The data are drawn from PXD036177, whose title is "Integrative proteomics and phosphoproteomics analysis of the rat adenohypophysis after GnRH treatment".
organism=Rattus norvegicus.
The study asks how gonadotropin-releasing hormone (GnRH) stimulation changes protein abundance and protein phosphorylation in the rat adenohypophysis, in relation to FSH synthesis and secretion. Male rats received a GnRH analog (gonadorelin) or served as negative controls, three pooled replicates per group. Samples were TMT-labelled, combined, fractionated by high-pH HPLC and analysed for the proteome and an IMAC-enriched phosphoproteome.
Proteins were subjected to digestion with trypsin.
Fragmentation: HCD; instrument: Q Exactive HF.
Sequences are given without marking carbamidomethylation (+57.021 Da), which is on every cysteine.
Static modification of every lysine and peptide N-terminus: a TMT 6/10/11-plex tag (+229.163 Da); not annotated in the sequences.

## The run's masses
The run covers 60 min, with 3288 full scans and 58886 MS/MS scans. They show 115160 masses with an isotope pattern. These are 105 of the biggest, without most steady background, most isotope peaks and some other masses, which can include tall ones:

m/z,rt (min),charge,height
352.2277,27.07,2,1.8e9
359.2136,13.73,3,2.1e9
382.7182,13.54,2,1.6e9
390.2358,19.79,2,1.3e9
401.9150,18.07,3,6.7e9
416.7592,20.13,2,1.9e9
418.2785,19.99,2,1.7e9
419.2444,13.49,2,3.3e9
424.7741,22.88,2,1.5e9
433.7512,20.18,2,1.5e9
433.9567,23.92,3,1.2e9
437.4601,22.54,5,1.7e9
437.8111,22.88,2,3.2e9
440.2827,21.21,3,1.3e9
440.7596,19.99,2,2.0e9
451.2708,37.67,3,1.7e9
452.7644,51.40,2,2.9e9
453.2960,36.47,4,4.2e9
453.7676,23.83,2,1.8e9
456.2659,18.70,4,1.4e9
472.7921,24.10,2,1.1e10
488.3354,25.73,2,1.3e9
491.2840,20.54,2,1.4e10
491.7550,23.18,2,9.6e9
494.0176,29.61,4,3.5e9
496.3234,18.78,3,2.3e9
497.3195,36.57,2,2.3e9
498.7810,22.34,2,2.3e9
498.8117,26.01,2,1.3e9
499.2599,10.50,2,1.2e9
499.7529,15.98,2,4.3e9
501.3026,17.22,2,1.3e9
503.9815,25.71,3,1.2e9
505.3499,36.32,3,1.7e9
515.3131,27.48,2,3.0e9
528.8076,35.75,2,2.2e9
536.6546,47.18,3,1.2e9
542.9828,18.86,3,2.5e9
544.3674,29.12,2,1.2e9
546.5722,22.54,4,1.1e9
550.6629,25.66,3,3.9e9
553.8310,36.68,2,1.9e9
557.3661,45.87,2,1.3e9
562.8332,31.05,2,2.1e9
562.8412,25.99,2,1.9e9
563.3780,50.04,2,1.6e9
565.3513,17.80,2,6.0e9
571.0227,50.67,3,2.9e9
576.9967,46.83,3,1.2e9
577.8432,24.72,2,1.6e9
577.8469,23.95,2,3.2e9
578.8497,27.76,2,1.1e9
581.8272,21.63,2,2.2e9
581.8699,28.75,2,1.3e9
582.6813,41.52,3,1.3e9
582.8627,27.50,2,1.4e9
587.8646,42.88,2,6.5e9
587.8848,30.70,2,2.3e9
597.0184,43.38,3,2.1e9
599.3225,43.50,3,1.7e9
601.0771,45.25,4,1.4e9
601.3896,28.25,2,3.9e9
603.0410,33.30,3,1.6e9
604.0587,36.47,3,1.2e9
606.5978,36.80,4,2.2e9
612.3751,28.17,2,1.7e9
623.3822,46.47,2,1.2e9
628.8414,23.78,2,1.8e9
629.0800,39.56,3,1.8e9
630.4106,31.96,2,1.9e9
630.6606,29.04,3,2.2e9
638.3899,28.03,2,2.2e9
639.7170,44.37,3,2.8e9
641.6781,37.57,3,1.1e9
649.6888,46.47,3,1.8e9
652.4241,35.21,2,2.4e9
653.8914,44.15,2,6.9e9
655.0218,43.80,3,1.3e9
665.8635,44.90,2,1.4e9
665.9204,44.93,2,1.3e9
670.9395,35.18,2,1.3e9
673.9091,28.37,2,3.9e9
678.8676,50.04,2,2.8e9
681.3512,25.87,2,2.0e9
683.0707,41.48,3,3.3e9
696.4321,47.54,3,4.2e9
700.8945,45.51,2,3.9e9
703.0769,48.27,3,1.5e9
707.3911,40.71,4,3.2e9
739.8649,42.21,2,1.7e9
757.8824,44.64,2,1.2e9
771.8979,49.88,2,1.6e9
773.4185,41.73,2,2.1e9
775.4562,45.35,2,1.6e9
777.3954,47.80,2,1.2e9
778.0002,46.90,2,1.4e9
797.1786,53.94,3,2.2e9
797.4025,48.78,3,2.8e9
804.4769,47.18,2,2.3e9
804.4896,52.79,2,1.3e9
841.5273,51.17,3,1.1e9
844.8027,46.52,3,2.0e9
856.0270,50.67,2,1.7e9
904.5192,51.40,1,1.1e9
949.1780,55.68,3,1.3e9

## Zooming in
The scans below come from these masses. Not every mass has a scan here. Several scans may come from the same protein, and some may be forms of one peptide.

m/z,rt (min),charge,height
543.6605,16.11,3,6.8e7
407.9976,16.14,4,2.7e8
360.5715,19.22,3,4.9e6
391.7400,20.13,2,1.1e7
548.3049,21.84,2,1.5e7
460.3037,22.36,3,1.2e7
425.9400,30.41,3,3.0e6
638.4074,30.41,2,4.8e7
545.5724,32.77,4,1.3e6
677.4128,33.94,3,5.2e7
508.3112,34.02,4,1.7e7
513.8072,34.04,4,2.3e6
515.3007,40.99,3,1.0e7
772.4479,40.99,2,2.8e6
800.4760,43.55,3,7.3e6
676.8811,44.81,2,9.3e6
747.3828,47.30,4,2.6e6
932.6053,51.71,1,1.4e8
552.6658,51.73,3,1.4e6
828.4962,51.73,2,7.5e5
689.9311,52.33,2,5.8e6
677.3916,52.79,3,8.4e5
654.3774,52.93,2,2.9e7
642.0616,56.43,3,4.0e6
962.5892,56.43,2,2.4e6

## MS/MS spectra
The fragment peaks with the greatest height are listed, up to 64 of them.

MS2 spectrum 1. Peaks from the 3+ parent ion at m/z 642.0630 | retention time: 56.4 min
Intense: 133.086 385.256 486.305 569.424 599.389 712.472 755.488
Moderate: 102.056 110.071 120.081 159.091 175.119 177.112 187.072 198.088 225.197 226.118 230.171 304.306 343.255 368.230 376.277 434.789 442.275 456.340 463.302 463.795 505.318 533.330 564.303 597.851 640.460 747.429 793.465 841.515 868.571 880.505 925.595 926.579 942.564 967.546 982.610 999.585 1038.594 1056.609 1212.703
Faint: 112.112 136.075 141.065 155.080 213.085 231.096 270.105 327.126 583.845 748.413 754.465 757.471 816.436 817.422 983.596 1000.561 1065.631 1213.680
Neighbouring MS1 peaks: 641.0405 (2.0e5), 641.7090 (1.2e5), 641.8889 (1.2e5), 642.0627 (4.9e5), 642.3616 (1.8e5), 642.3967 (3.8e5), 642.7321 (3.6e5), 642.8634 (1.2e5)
Best match: LLLADLGGTELLTPLR
Assignment confidence: 99%
Alternative assignments: none close
Protein: von Willebrand factor A domain-containing protein 5A (Vwa5al1, D4A1U8)
Annotated peaks: 102.056 imm E, 175.119 y1, 187.072 internal AD, 230.171 cleaved tag, 231.096 internal TE, 343.255 b1, 368.230 y3-NH3, 385.256 y3, 456.340 b2, 486.305 y4, 569.424 b3, 599.389 y5, 640.460 b4, 712.472 y6, 755.488 b5, 841.515 y7, 868.571 b6, 925.595 b7, 942.564 y8, 982.610 b8, 999.585 y9, 1038.594 y10-H2O, 1056.609 y10, 1212.703 b10

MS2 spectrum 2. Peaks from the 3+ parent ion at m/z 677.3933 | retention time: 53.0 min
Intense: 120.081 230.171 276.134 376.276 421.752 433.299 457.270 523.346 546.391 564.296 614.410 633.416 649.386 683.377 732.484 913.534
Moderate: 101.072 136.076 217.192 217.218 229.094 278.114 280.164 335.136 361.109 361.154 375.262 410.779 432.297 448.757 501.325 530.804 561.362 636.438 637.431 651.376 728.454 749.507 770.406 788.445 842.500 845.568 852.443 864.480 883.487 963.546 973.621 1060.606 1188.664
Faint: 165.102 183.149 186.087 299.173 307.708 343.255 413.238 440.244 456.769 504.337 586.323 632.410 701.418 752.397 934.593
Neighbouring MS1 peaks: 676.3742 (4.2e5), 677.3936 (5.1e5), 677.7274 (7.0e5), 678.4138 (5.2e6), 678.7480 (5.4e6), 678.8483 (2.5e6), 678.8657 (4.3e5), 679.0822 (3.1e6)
Best match: LPPVLANLMGSM(ox)GAGK
Assignment confidence: 95%
Alternative assignments: LPPVLANLM(ox)GSMGAGK (5%)
The site of the modification is ambiguous.
Protein: Serine/threonine-protein phosphatase 1 regulatory subunit 10 (Ppp1r10, O55000)
Annotated peaks (best match): 230.171 cleaved tag, 343.255 b1, 376.276 y1, 433.299 y2, 504.337 y3, 561.362 y4, 636.438 b4, 749.507 b5, 788.445 y7-CH4SO, 852.443 y7, 934.593 b7

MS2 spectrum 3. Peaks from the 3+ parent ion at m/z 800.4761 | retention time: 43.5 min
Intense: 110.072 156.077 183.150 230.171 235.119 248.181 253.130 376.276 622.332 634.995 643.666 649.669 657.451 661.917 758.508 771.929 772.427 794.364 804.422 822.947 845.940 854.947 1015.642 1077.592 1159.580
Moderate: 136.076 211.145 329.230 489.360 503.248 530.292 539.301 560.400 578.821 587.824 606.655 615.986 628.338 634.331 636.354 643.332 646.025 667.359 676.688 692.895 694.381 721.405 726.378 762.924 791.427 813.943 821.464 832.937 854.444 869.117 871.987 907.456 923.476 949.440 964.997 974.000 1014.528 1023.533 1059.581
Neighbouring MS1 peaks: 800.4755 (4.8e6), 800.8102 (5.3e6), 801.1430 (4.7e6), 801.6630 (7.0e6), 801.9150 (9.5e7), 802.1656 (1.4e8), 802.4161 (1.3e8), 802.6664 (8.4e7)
Best match: RSPATFTSPPIGTVTPALK
Assignment confidence: 99%
Alternative assignments: none close
Protein: Polymerase delta-interacting protein 3 (Poldip3, A6HT84)
Annotated peaks: 230.171 cleaved tag, 329.230 y4++, 376.276 y1, 489.360 y2, 530.292 b8-H2O++, 539.301 b8++, 560.400 y3, 578.821 b9-H2O++, 587.824 b9++, 636.354 b10++, 657.451 y4, 661.917 y11++, 692.895 b11++, 721.405 b12++, 762.924 b13-H2O++, 771.929 b13++, 772.427 b13++ isotope, 821.464 b14++, 871.987 b15++, 1015.642 y8, 1059.581 b8-H2O, 1077.592 b8

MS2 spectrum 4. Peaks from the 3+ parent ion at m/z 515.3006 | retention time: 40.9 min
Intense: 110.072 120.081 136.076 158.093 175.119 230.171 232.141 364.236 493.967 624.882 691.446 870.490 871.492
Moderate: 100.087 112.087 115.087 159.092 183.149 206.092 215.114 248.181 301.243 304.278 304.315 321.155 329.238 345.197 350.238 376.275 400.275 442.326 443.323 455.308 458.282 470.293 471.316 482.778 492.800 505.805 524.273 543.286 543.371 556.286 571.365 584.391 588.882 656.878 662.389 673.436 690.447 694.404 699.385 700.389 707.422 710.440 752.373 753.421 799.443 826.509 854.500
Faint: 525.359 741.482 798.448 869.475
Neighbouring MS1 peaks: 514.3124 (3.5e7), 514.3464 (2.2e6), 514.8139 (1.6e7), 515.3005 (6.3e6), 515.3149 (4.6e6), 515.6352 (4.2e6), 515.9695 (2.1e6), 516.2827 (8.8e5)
Best match: DILRPILM(ox)DGR
Assignment confidence: 99%
Alternative assignments: none close
Protein: von Willebrand factor A domain-containing protein 5A (Vwa5al1, D4A1U8)
Annotated peaks: 112.087 imm R-NH3, 158.093 y1-NH3, 175.119 y1, 215.114 y2-NH3, 230.171 cleaved tag, 232.141 y2, 345.197 b1, 364.236 b4++, 458.282 b2, 493.967 parent-CH4SO+++, 543.286 y5-CH4SO, 543.371 a3, 571.365 b3, 656.878 b9++, 710.440 b4-NH3, 753.421 y7-CH4SO

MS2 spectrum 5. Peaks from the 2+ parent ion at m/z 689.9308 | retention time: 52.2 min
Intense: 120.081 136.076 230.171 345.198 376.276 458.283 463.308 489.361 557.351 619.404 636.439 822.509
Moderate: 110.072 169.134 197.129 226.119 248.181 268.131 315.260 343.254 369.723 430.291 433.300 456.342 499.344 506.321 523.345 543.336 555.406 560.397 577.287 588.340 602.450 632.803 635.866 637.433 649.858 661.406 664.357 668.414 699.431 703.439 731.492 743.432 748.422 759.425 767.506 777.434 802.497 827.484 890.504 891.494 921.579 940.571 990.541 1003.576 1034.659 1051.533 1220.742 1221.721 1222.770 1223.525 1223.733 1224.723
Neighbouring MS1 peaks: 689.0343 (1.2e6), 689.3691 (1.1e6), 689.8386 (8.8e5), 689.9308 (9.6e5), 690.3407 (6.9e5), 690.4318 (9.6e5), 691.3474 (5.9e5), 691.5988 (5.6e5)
Best match: DIVWFLK
Assignment confidence: 99%
Alternative assignments: none close
Protein: Exportin-4 (Xpo4, A0ABK0LER7)
Annotated peaks: 120.081 imm F, 230.171 cleaved tag, 345.198 b1, 376.276 y1, 430.291 a2, 458.283 b2, 489.361 y2, 557.351 b3, 619.404 y3-NH3, 743.432 b4, 822.509 y4, 890.504 b5, 921.579 y5, 1003.576 b6, 1034.659 y6

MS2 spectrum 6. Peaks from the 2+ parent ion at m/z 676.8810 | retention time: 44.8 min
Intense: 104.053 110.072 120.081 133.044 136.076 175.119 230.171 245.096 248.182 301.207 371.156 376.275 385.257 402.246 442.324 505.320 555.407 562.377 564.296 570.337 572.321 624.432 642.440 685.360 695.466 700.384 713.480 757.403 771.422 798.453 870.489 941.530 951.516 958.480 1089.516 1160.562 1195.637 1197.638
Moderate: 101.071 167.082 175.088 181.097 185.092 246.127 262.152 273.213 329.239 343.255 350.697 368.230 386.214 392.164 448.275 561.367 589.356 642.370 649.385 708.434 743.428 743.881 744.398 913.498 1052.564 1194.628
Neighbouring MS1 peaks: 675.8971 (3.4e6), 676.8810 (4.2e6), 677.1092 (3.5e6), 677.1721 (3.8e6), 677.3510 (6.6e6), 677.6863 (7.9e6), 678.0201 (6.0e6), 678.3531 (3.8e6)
Best match: AFLFQDVQR
Assignment confidence: 99%
Alternative assignments: none close
Protein: Protein kinase C-binding protein NELL1 (Nell1, Q62919)
Annotated peaks: 101.071 imm Q, 120.081 imm F, 175.119 y1, 230.171 cleaved tag, 273.213 a1, 301.207 b1, 402.246 y3, 448.275 b2, 561.367 b3, 708.434 b4, 951.516 b6, 1052.564 y8
Probable co-eluting peptide: LNDQAVAMCLDGQPLR, 3+, precursor 677.35. Ions: 385.257 y3, 570.337 y5, 572.321 b3, 685.360 y6, 700.384 b4, 771.422 b5, 798.453 y7, 870.489 b6, 941.530 b7, 958.480 y8, 1089.516 y9, 1160.562 y10

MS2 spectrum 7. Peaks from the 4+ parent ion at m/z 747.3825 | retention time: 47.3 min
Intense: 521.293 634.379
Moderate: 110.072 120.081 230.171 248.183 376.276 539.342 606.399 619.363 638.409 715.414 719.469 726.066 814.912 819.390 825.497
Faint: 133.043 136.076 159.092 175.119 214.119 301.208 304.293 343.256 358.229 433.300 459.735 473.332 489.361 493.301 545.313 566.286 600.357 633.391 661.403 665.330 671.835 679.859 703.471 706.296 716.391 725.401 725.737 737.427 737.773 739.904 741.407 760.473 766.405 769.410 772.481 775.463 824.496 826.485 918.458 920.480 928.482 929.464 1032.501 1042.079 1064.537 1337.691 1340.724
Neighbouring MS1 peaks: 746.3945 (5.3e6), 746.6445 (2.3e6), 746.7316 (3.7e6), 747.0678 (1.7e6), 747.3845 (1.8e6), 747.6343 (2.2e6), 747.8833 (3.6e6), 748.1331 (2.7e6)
Best match: GSDCGIVNVNIPTSGAEIGGAFGGEK with a sodium ion in place of a proton (+21.982 Da) (unlocalised)
Assignment confidence: 40%
Alternative assignments: none close
Protein: Alpha-aminoadipic semialdehyde dehydrogenase (Aldh7a1, Q64057), if the peptide is right
Annotated peaks: 120.081 imm F, 133.043 imm C(cam), 230.171 cleaved tag, 376.276 y1, 545.313 y3-NH3, 619.363 y4, 814.912 y15++, 819.390 b6, 918.458 b7, 928.482 y17++, 1032.501 b8

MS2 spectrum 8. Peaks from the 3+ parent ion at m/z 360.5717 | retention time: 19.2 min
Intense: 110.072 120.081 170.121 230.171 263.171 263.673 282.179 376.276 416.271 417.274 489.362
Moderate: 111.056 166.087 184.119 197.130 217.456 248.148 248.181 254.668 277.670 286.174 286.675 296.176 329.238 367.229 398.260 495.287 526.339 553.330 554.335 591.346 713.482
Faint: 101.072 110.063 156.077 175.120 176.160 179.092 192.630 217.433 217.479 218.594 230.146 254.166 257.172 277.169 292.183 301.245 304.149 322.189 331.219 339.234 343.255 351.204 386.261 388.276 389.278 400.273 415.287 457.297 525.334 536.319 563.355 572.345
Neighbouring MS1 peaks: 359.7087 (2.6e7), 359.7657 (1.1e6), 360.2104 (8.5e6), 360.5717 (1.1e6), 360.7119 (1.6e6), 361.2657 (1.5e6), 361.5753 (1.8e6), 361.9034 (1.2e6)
Best match: no peptide assigned

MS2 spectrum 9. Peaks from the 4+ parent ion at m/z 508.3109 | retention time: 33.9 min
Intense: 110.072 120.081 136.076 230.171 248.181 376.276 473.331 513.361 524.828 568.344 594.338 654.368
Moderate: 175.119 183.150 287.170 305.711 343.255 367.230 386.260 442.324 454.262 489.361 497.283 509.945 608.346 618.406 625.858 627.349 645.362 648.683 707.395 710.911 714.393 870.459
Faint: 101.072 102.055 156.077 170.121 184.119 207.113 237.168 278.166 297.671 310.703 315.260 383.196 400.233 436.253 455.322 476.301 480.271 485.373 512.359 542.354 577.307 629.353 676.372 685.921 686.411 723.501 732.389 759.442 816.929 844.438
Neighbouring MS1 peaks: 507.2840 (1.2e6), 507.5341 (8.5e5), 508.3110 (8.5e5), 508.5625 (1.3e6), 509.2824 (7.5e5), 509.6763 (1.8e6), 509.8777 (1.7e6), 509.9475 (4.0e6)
Best match: IVAPIGDSPKPPPQR
Assignment confidence: 99%
Alternative assignments: none close
Protein: 6-phosphogluconolactonase (Pgls, P85971)
Annotated peaks: 101.072 imm Q, 175.119 y1, 230.171 cleaved tag, 297.671 y5++, 315.260 a1, 343.255 b1, 383.196 internal PIGD, 400.233 y3, 442.324 b2, 455.322 internal PK, 476.301 y6++, 497.283 y4, 513.361 b3, 524.828 y7++, 542.354 internal SPK, 568.344 y8++, 577.307 y5-NH3, 594.338 y5, 625.858 y9++, 645.362 y10-H2O++, 654.368 y10++, 710.911 y11++, 723.501 b5, 759.442 y12++

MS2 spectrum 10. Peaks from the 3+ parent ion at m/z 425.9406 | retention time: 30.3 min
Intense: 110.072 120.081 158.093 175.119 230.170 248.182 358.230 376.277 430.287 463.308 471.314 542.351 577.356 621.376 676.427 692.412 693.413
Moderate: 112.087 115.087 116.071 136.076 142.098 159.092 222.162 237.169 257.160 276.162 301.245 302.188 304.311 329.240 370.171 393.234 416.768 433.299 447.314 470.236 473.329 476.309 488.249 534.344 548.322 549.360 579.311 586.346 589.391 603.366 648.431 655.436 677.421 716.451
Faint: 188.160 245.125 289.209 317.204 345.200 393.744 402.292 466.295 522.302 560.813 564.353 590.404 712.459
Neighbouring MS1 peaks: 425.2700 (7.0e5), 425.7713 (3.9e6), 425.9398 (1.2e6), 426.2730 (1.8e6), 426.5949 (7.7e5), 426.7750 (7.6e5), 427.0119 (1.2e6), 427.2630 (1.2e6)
Best match: QIALGTSK
Assignment confidence: 99%
Alternative assignments: none close
Protein: DNA topoisomerase 1 (Top1, Q9WUL0)
Annotated peaks: 230.170 cleaved tag, 302.188 y4-H2O++, 358.230 b1, 376.277 y1, 463.308 y2, 471.314 b2, 542.351 b3, 564.353 y3, 603.366 y4-H2O, 621.376 y4, 655.436 b4, 712.459 b5, 716.451 y5-H2O

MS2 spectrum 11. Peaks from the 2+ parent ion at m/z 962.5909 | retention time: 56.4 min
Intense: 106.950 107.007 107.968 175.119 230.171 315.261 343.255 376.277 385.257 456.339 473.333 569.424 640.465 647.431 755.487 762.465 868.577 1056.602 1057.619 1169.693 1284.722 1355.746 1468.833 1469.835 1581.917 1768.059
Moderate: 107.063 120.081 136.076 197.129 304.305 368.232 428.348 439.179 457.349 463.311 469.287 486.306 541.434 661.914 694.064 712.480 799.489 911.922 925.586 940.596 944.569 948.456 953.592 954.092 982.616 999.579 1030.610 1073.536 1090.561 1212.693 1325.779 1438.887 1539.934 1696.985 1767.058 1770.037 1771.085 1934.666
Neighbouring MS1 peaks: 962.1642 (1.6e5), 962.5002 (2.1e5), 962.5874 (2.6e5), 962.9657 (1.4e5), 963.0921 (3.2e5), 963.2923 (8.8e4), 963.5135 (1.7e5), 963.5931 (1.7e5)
The same neutral mass as scan 1, at another charge and at about the same time. The peaks in common include that scan's b8, b10, y1, y3, y4, y6, y9 and y10.
Best match: LLLADLGGTELLTPLR
Assignment confidence: 99%
Alternative assignments: none close
Protein: von Willebrand factor A domain-containing protein 5A (Vwa5al1, D4A1U8)
Annotated peaks: 175.119 y1, 230.171 cleaved tag, 315.261 a1, 343.255 b1, 368.232 y3-NH3, 385.257 y3, 428.348 a2, 456.339 b2, 486.306 y4, 541.434 a3, 569.424 b3, 640.465 b4, 712.480 y6, 755.487 b5, 868.577 b6, 925.586 b7, 953.592 parent-H2O++, 954.092 parent-NH3++, 982.616 b8, 999.579 y9, 1056.602 y10, 1169.693 y11, 1212.693 b10, 1284.722 y12, 1325.779 b11, 1355.746 y13, 1438.887 b12, 1468.833 y14, 1469.835 y14 isotope, 1539.934 b13, 1581.917 y15

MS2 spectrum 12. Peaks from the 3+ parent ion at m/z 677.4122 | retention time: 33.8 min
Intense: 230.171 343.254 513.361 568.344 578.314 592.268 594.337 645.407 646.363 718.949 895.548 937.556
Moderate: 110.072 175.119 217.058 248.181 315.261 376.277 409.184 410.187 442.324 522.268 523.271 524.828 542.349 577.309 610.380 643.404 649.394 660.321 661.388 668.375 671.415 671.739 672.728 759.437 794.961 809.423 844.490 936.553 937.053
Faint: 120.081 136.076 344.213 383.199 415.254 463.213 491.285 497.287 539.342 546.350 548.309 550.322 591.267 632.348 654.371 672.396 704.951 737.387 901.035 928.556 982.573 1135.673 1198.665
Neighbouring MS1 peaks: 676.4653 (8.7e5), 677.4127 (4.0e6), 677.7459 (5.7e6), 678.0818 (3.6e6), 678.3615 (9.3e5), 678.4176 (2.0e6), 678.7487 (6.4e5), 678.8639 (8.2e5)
Same neutral mass as scan 9, in a different charge state and at about the same time. Recurring here: that scan's b3, y1, y4, y5, y7++, y8++, y10++ and y12++.
Best match: IVAPIGDSPKPPPQR
Assignment confidence: 99%
Alternative assignments: none close
Protein: 6-phosphogluconolactonase (Pgls, P85971)
Annotated peaks: 175.119 y1, 230.171 cleaved tag, 315.261 a1, 343.254 b1, 442.324 b2, 497.287 y4, 513.361 b3, 524.828 y7++, 542.349 internal SPK, 568.344 y8++, 577.309 y5-NH3, 594.337 y5, 654.371 y10++, 671.739 parent-NH3+++, 718.949 b10++, 759.437 y12++, 794.961 y13++, 844.490 y14++, 895.548 b7, 928.556 b14++, 982.573 b8, 1135.673 y8

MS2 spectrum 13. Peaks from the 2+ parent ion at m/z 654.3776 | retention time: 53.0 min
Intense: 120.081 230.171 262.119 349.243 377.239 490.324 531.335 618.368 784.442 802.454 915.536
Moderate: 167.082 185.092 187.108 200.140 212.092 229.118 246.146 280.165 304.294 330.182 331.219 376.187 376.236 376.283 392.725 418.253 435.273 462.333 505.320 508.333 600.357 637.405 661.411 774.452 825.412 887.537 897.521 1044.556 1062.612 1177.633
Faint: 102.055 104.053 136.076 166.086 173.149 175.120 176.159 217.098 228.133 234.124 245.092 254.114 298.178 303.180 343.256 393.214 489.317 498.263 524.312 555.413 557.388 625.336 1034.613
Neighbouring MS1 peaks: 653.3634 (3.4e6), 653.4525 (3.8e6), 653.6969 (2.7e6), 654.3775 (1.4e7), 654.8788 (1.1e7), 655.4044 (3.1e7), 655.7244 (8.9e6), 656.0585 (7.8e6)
Best match: TSLSPSIFNL
Assignment confidence: 99%
Alternative assignments: none close
Protein: von Willebrand factor A domain-containing protein 5A (Vwa5al1, D4A1U8)
Annotated peaks: 120.081 imm F, 167.082 internal SP-H2O, 185.092 internal SP, 228.133 y2-H2O, 229.118 y2-NH3, 230.171 cleaved tag, 234.124 internal FN-CO, 246.146 y2, 262.119 internal FN, 280.165 internal LSP-H2O, 298.178 internal LSP, 331.219 b1, 376.187 y3-NH3, 393.214 y3, 418.253 b2, 531.335 b3, 600.357 b4-H2O, 618.368 b4, 784.442 b6-H2O, 802.454 b6, 887.537 a7, 897.521 b7-H2O, 915.536 b7, 1034.613 a8, 1062.612 b8

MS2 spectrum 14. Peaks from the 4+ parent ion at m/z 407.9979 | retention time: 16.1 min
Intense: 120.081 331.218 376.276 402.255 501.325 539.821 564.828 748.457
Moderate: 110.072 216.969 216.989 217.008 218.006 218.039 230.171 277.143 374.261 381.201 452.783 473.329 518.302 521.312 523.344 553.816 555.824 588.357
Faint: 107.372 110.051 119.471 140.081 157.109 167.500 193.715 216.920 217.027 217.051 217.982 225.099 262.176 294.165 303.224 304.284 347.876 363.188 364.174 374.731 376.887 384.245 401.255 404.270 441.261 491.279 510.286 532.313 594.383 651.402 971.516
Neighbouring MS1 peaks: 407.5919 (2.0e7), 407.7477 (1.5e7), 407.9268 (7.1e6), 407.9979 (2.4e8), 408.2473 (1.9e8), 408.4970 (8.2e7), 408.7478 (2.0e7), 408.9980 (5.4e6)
Best match: TAVSHRPGAFK
Assignment confidence: 99%
Alternative assignments: none close
Protein: Myeloid-derived growth factor (Mydgf, A0A8I5ZTQ0)
Annotated peaks: 110.072 imm H, 120.081 imm F, 225.099 internal SH, 230.171 cleaved tag, 262.176 y2++, 303.224 a1, 331.218 b1, 347.876 y7+++, 363.188 internal SHR-H2O, 374.261 a2, 374.731 y5++, 376.276 y1, 376.887 y8+++, 381.201 internal SHR, 384.245 b2-H2O, 402.255 b2, 441.261 b6++, 452.783 y6++, 473.329 a3, 501.325 b3, 518.302 b8++, 521.312 y7++, 523.344 y2, 553.816 b9++, 555.824 y8-H2O++, 564.828 y8++, 588.357 b4, 594.383 y3, 651.402 y4, 748.457 y5

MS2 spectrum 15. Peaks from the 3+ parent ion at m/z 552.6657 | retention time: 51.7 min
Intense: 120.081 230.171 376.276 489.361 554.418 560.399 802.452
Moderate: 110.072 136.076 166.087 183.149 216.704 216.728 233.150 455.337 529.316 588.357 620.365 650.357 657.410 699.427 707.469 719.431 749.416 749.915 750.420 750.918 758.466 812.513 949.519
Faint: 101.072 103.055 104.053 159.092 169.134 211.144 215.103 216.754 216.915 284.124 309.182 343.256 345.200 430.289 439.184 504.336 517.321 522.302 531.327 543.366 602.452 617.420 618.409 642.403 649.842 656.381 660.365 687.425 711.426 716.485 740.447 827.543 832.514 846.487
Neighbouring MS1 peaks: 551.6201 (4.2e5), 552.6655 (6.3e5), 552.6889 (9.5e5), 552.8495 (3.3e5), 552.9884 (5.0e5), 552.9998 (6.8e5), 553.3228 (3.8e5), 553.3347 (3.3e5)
Best match: SLSAVDFFALK
Assignment confidence: 99%
Alternative assignments: none close
Protein: Tyrosine-protein kinase receptor (Alk, F1LRZ0)
Annotated peaks: 120.081 imm F, 215.103 internal VD, 230.171 cleaved tag, 376.276 y1, 430.289 b2, 489.361 y2, 517.321 b3, 543.366 y3-NH3, 560.399 y3, 588.357 b4, 687.425 b5, 707.469 y4, 802.452 b6, 949.519 b7
Probable co-eluting peptide: EGLLGLQNLLK, 3+, precursor 552.69. Ions: 529.316 b3, 642.403 b4, 699.427 b5, 716.485 y4, 812.513 b6

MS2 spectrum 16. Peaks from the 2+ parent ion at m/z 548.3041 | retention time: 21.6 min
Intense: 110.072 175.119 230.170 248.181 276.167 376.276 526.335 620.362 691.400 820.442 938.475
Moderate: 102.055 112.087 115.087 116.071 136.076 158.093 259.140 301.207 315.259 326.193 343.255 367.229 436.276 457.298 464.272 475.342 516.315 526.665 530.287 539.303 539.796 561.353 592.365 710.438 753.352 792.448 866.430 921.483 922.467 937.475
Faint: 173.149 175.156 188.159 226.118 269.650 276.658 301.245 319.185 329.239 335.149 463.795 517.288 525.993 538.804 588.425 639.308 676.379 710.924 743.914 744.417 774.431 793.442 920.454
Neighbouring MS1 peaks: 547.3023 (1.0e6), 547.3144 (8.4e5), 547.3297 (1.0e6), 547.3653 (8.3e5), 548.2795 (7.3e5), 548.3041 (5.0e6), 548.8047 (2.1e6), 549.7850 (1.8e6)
Best match: LNYAETR
Assignment confidence: 95%
Alternative assignments: none close
Protein: Protein kinase C-binding protein NELL1 (Nell1, Q62919)
Annotated peaks: 102.055 imm E, 112.087 imm R-NH3, 136.076 imm Y, 158.093 y1-NH3, 175.119 y1, 230.170 cleaved tag, 259.140 y2-NH3, 276.167 y2, 315.259 a1, 343.255 b1, 457.298 b2, 539.303 parent-H2O++, 539.796 parent-NH3++, 592.365 a3, 620.362 b3, 639.308 y5, 691.400 b4, 753.352 y6, 792.448 a5, 820.442 b5, 921.483 b6

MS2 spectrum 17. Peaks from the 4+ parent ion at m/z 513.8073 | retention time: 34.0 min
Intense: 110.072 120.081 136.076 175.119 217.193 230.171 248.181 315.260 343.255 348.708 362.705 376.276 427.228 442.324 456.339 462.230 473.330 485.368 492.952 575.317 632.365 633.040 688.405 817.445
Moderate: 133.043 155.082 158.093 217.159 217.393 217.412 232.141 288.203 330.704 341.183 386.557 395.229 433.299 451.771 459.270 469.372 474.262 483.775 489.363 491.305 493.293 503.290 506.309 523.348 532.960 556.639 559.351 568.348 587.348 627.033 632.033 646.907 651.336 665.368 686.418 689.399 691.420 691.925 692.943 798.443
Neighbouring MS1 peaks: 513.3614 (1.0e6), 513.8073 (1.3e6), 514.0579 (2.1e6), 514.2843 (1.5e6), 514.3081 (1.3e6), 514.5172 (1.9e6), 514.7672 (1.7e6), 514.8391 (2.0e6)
Best match: IVAPIGDSPKPPPQR plus a sodium ion in place of a proton (+21.982 Da), site not determined
Assignment confidence: 40%
Alternative assignments: none close
Protein: 6-phosphogluconolactonase (Pgls, P85971), if the peptide is right
Annotated peaks: 158.093 y1-NH3, 175.119 y1, 230.171 cleaved tag, 315.260 a1, 343.255 b1, 442.324 b2, 485.368 a3, 568.348 y8++, 665.368 y10++

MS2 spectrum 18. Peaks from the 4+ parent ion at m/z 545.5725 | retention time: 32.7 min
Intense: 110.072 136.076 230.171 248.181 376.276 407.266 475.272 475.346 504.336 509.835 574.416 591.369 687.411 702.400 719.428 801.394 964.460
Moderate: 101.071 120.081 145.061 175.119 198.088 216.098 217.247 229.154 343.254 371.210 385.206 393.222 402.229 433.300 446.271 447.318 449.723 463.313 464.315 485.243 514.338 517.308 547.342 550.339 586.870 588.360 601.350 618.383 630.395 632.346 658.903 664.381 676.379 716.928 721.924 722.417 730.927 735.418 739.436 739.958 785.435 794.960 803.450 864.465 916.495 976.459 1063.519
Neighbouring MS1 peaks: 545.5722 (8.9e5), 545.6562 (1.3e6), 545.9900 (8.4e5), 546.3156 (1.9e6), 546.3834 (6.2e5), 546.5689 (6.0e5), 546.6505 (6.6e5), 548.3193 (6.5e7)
Best match: LPSR(me2)PPLPGSGGSQSGAK
Assignment confidence: 80%
Alternative assignments: none close
Protein: Protein phosphatase methylesterase 1 (Ppme1, Q4FZT2), if the peptide is right
Annotated peaks: 101.071 imm Q, 198.088 internal SGA-H2O, 216.098 internal SGA, 230.171 cleaved tag, 343.254 b1, 376.276 y1, 447.318 y2, 504.336 y3, 509.835 b7++, 586.870 b9++, 591.369 y4, 630.395 b10++, 658.903 b11++, 687.411 b12++, 702.400 y5-NH3, 719.428 y5, 721.924 b13-H2O++, 722.417 b13-NH3++, 730.927 b13++, 794.960 b14++

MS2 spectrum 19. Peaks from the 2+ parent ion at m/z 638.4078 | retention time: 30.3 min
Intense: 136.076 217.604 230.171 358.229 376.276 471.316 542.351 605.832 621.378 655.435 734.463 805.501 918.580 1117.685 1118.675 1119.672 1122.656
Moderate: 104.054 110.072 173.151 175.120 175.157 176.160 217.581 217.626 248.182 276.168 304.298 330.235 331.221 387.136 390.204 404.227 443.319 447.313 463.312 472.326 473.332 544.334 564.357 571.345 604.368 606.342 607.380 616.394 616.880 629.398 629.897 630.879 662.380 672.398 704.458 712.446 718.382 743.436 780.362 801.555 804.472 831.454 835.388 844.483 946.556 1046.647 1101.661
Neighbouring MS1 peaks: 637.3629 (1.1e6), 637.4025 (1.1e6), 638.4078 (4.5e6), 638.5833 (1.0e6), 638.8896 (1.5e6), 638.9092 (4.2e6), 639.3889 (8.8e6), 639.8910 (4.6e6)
Same neutral mass as scan 10, in a different charge state and at about the same time. Recurring here: scan 10's b1, b2, b3, b4, y1, y2, y3 and y4.
Best match: QIALGTSK
Assignment confidence: 99%
Alternative assignments: none close
Protein: DNA topoisomerase 1 (Top1, Q9WUL0)
Annotated peaks: 230.171 cleaved tag, 330.235 a1, 358.229 b1, 376.276 y1, 443.319 a2, 463.312 y2, 471.316 b2, 542.351 b3, 564.357 y3, 621.378 y4, 629.398 parent-H2O++, 629.897 parent-NH3++, 655.435 b4, 734.463 y5, 805.501 y6, 918.580 y7

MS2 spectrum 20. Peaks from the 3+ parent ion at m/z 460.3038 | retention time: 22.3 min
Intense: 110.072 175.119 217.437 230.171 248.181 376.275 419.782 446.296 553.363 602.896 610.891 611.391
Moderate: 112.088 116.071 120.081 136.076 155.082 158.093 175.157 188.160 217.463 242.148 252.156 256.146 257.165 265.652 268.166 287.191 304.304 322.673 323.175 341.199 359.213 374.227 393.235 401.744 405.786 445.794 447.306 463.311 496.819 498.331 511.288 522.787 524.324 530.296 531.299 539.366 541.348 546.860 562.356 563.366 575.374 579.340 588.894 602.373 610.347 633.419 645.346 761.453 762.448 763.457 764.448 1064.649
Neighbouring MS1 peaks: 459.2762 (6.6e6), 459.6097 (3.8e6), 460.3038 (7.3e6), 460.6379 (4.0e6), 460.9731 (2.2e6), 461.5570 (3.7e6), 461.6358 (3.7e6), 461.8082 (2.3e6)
Best match: GPPKPGIVR
Assignment confidence: 99%
Alternative assignments: none close
Protein: GATA zinc finger domain containing 2B (Gatad2b, A0A0G2JZR6)
Annotated peaks: 112.088 imm R-NH3, 158.093 y1-NH3, 175.119 y1, 230.171 cleaved tag, 257.165 y2-NH3, 268.166 internal PGI, 287.191 b1, 419.782 b4++, 496.819 b6++, 498.331 y7++, 524.324 y5-NH3, 541.348 y5, 546.860 y8++, 553.363 b7++, 602.896 b8++

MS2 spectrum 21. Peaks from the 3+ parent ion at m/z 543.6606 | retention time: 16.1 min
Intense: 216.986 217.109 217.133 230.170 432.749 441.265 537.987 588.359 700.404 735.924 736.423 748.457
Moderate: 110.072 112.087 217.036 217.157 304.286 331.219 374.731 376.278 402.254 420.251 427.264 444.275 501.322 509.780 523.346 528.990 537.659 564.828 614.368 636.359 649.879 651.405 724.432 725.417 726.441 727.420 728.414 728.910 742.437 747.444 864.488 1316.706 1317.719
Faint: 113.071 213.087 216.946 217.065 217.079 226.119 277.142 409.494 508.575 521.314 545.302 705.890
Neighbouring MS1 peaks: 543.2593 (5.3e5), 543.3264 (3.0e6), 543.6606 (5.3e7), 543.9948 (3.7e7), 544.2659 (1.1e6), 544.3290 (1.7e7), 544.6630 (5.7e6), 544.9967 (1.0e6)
Same neutral mass as scan 14, at another charge and at about the same time. Recurring here: scan 14's b6++, y1, y2, y4, y5, y5++, y7++ and y8++.
Best match: TAVSHRPGAFK
Assignment confidence: 99%
Alternative assignments: none close
Protein: Myeloid-derived growth factor (Mydgf, A0A8I5ZTQ0)
Annotated peaks: 110.072 imm H, 112.087 imm R-NH3, 226.119 internal PGA, 230.170 cleaved tag, 331.219 b1, 374.731 y5++, 376.278 y1, 402.254 b2, 432.749 b6-NH3++, 441.265 b6++, 444.275 y6-NH3++, 501.322 b3, 509.780 b8-NH3++, 521.314 y7++, 523.346 y2, 537.659 parent-H2O+++, 537.987 parent-NH3+++, 545.302 b9-NH3++, 564.828 y8++, 588.359 b4, 614.368 y9++, 649.879 y10++, 651.405 y4, 725.417 b5, 748.457 y5, 864.488 b6-NH3

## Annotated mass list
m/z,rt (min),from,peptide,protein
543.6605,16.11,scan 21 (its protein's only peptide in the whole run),TAVSHRPGAFK,Mydgf (rests on one peptide)
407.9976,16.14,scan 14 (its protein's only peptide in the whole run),TAVSHRPGAFK,Mydgf (rests on one peptide)
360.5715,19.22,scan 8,unlabelled,-
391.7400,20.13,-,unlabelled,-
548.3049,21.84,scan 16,LNYAETR,Nell1
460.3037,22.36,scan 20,GPPKPGIVR,Gatad2b
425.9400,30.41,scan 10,QIALGTSK,Top1
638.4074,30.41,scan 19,QIALGTSK,Top1
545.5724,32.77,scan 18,LPSR(me2)PPLPGSGGSQSGAK (uncertain),"Ppme1, if the peptide is right"
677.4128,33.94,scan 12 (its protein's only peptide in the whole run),IVAPIGDSPKPPPQR,Pgls (rests on one peptide)
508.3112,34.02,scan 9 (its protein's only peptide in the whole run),IVAPIGDSPKPPPQR,Pgls (rests on one peptide)
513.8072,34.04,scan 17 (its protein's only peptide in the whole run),"IVAPIGDSPKPPPQR and a sodium ion in place of a proton (+21.982 Da), position not fixed by the fragments (only a guess)","Pgls, if the peptide is right (rests on one peptide)"
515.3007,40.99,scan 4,DILRPILM(ox)DGR,Vwa5al1
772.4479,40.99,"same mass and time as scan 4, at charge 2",DILRPILM(ox)DGR,Vwa5al1
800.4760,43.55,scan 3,RSPATFTSPPIGTVTPALK,Poldip3
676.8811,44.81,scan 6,AFLFQDVQR,Nell1
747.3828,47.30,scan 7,"GSDCGIVNVNIPTSGAEIGGAFGGEK plus a sodium ion in place of a proton (+21.982 Da), site not determined (only a guess)","Aldh7a1, if the peptide is right"
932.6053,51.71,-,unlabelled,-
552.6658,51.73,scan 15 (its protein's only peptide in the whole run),SLSAVDFFALK,Alk (rests on one peptide)
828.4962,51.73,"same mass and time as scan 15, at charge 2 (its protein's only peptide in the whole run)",SLSAVDFFALK,Alk (rests on one peptide)
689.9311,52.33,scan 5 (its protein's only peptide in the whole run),DIVWFLK,Xpo4 (rests on one peptide)
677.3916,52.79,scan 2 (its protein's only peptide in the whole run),LPPVLANLMGSM(ox)GAGK (site uncertain),Ppp1r10 (rests on one peptide)
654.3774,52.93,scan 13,TSLSPSIFNL,Vwa5al1
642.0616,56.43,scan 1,LLLADLGGTELLTPLR,Vwa5al1
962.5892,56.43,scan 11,LLLADLGGTELLTPLR,Vwa5al1

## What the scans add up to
- Scans 1, 4, 11 and 13: 3 peptides of von Willebrand factor A domain-containing protein 5A (Vwa5al1, D4A1U8). These scans cover residues 476-491, 724-734 and 906-915 of its 915 residues.
- Scans 6 and 16: 2 peptides of Protein kinase C-binding protein NELL1 (Nell1, Q62919). These scans cover residues 57-65 and 254-260 of its 810 residues.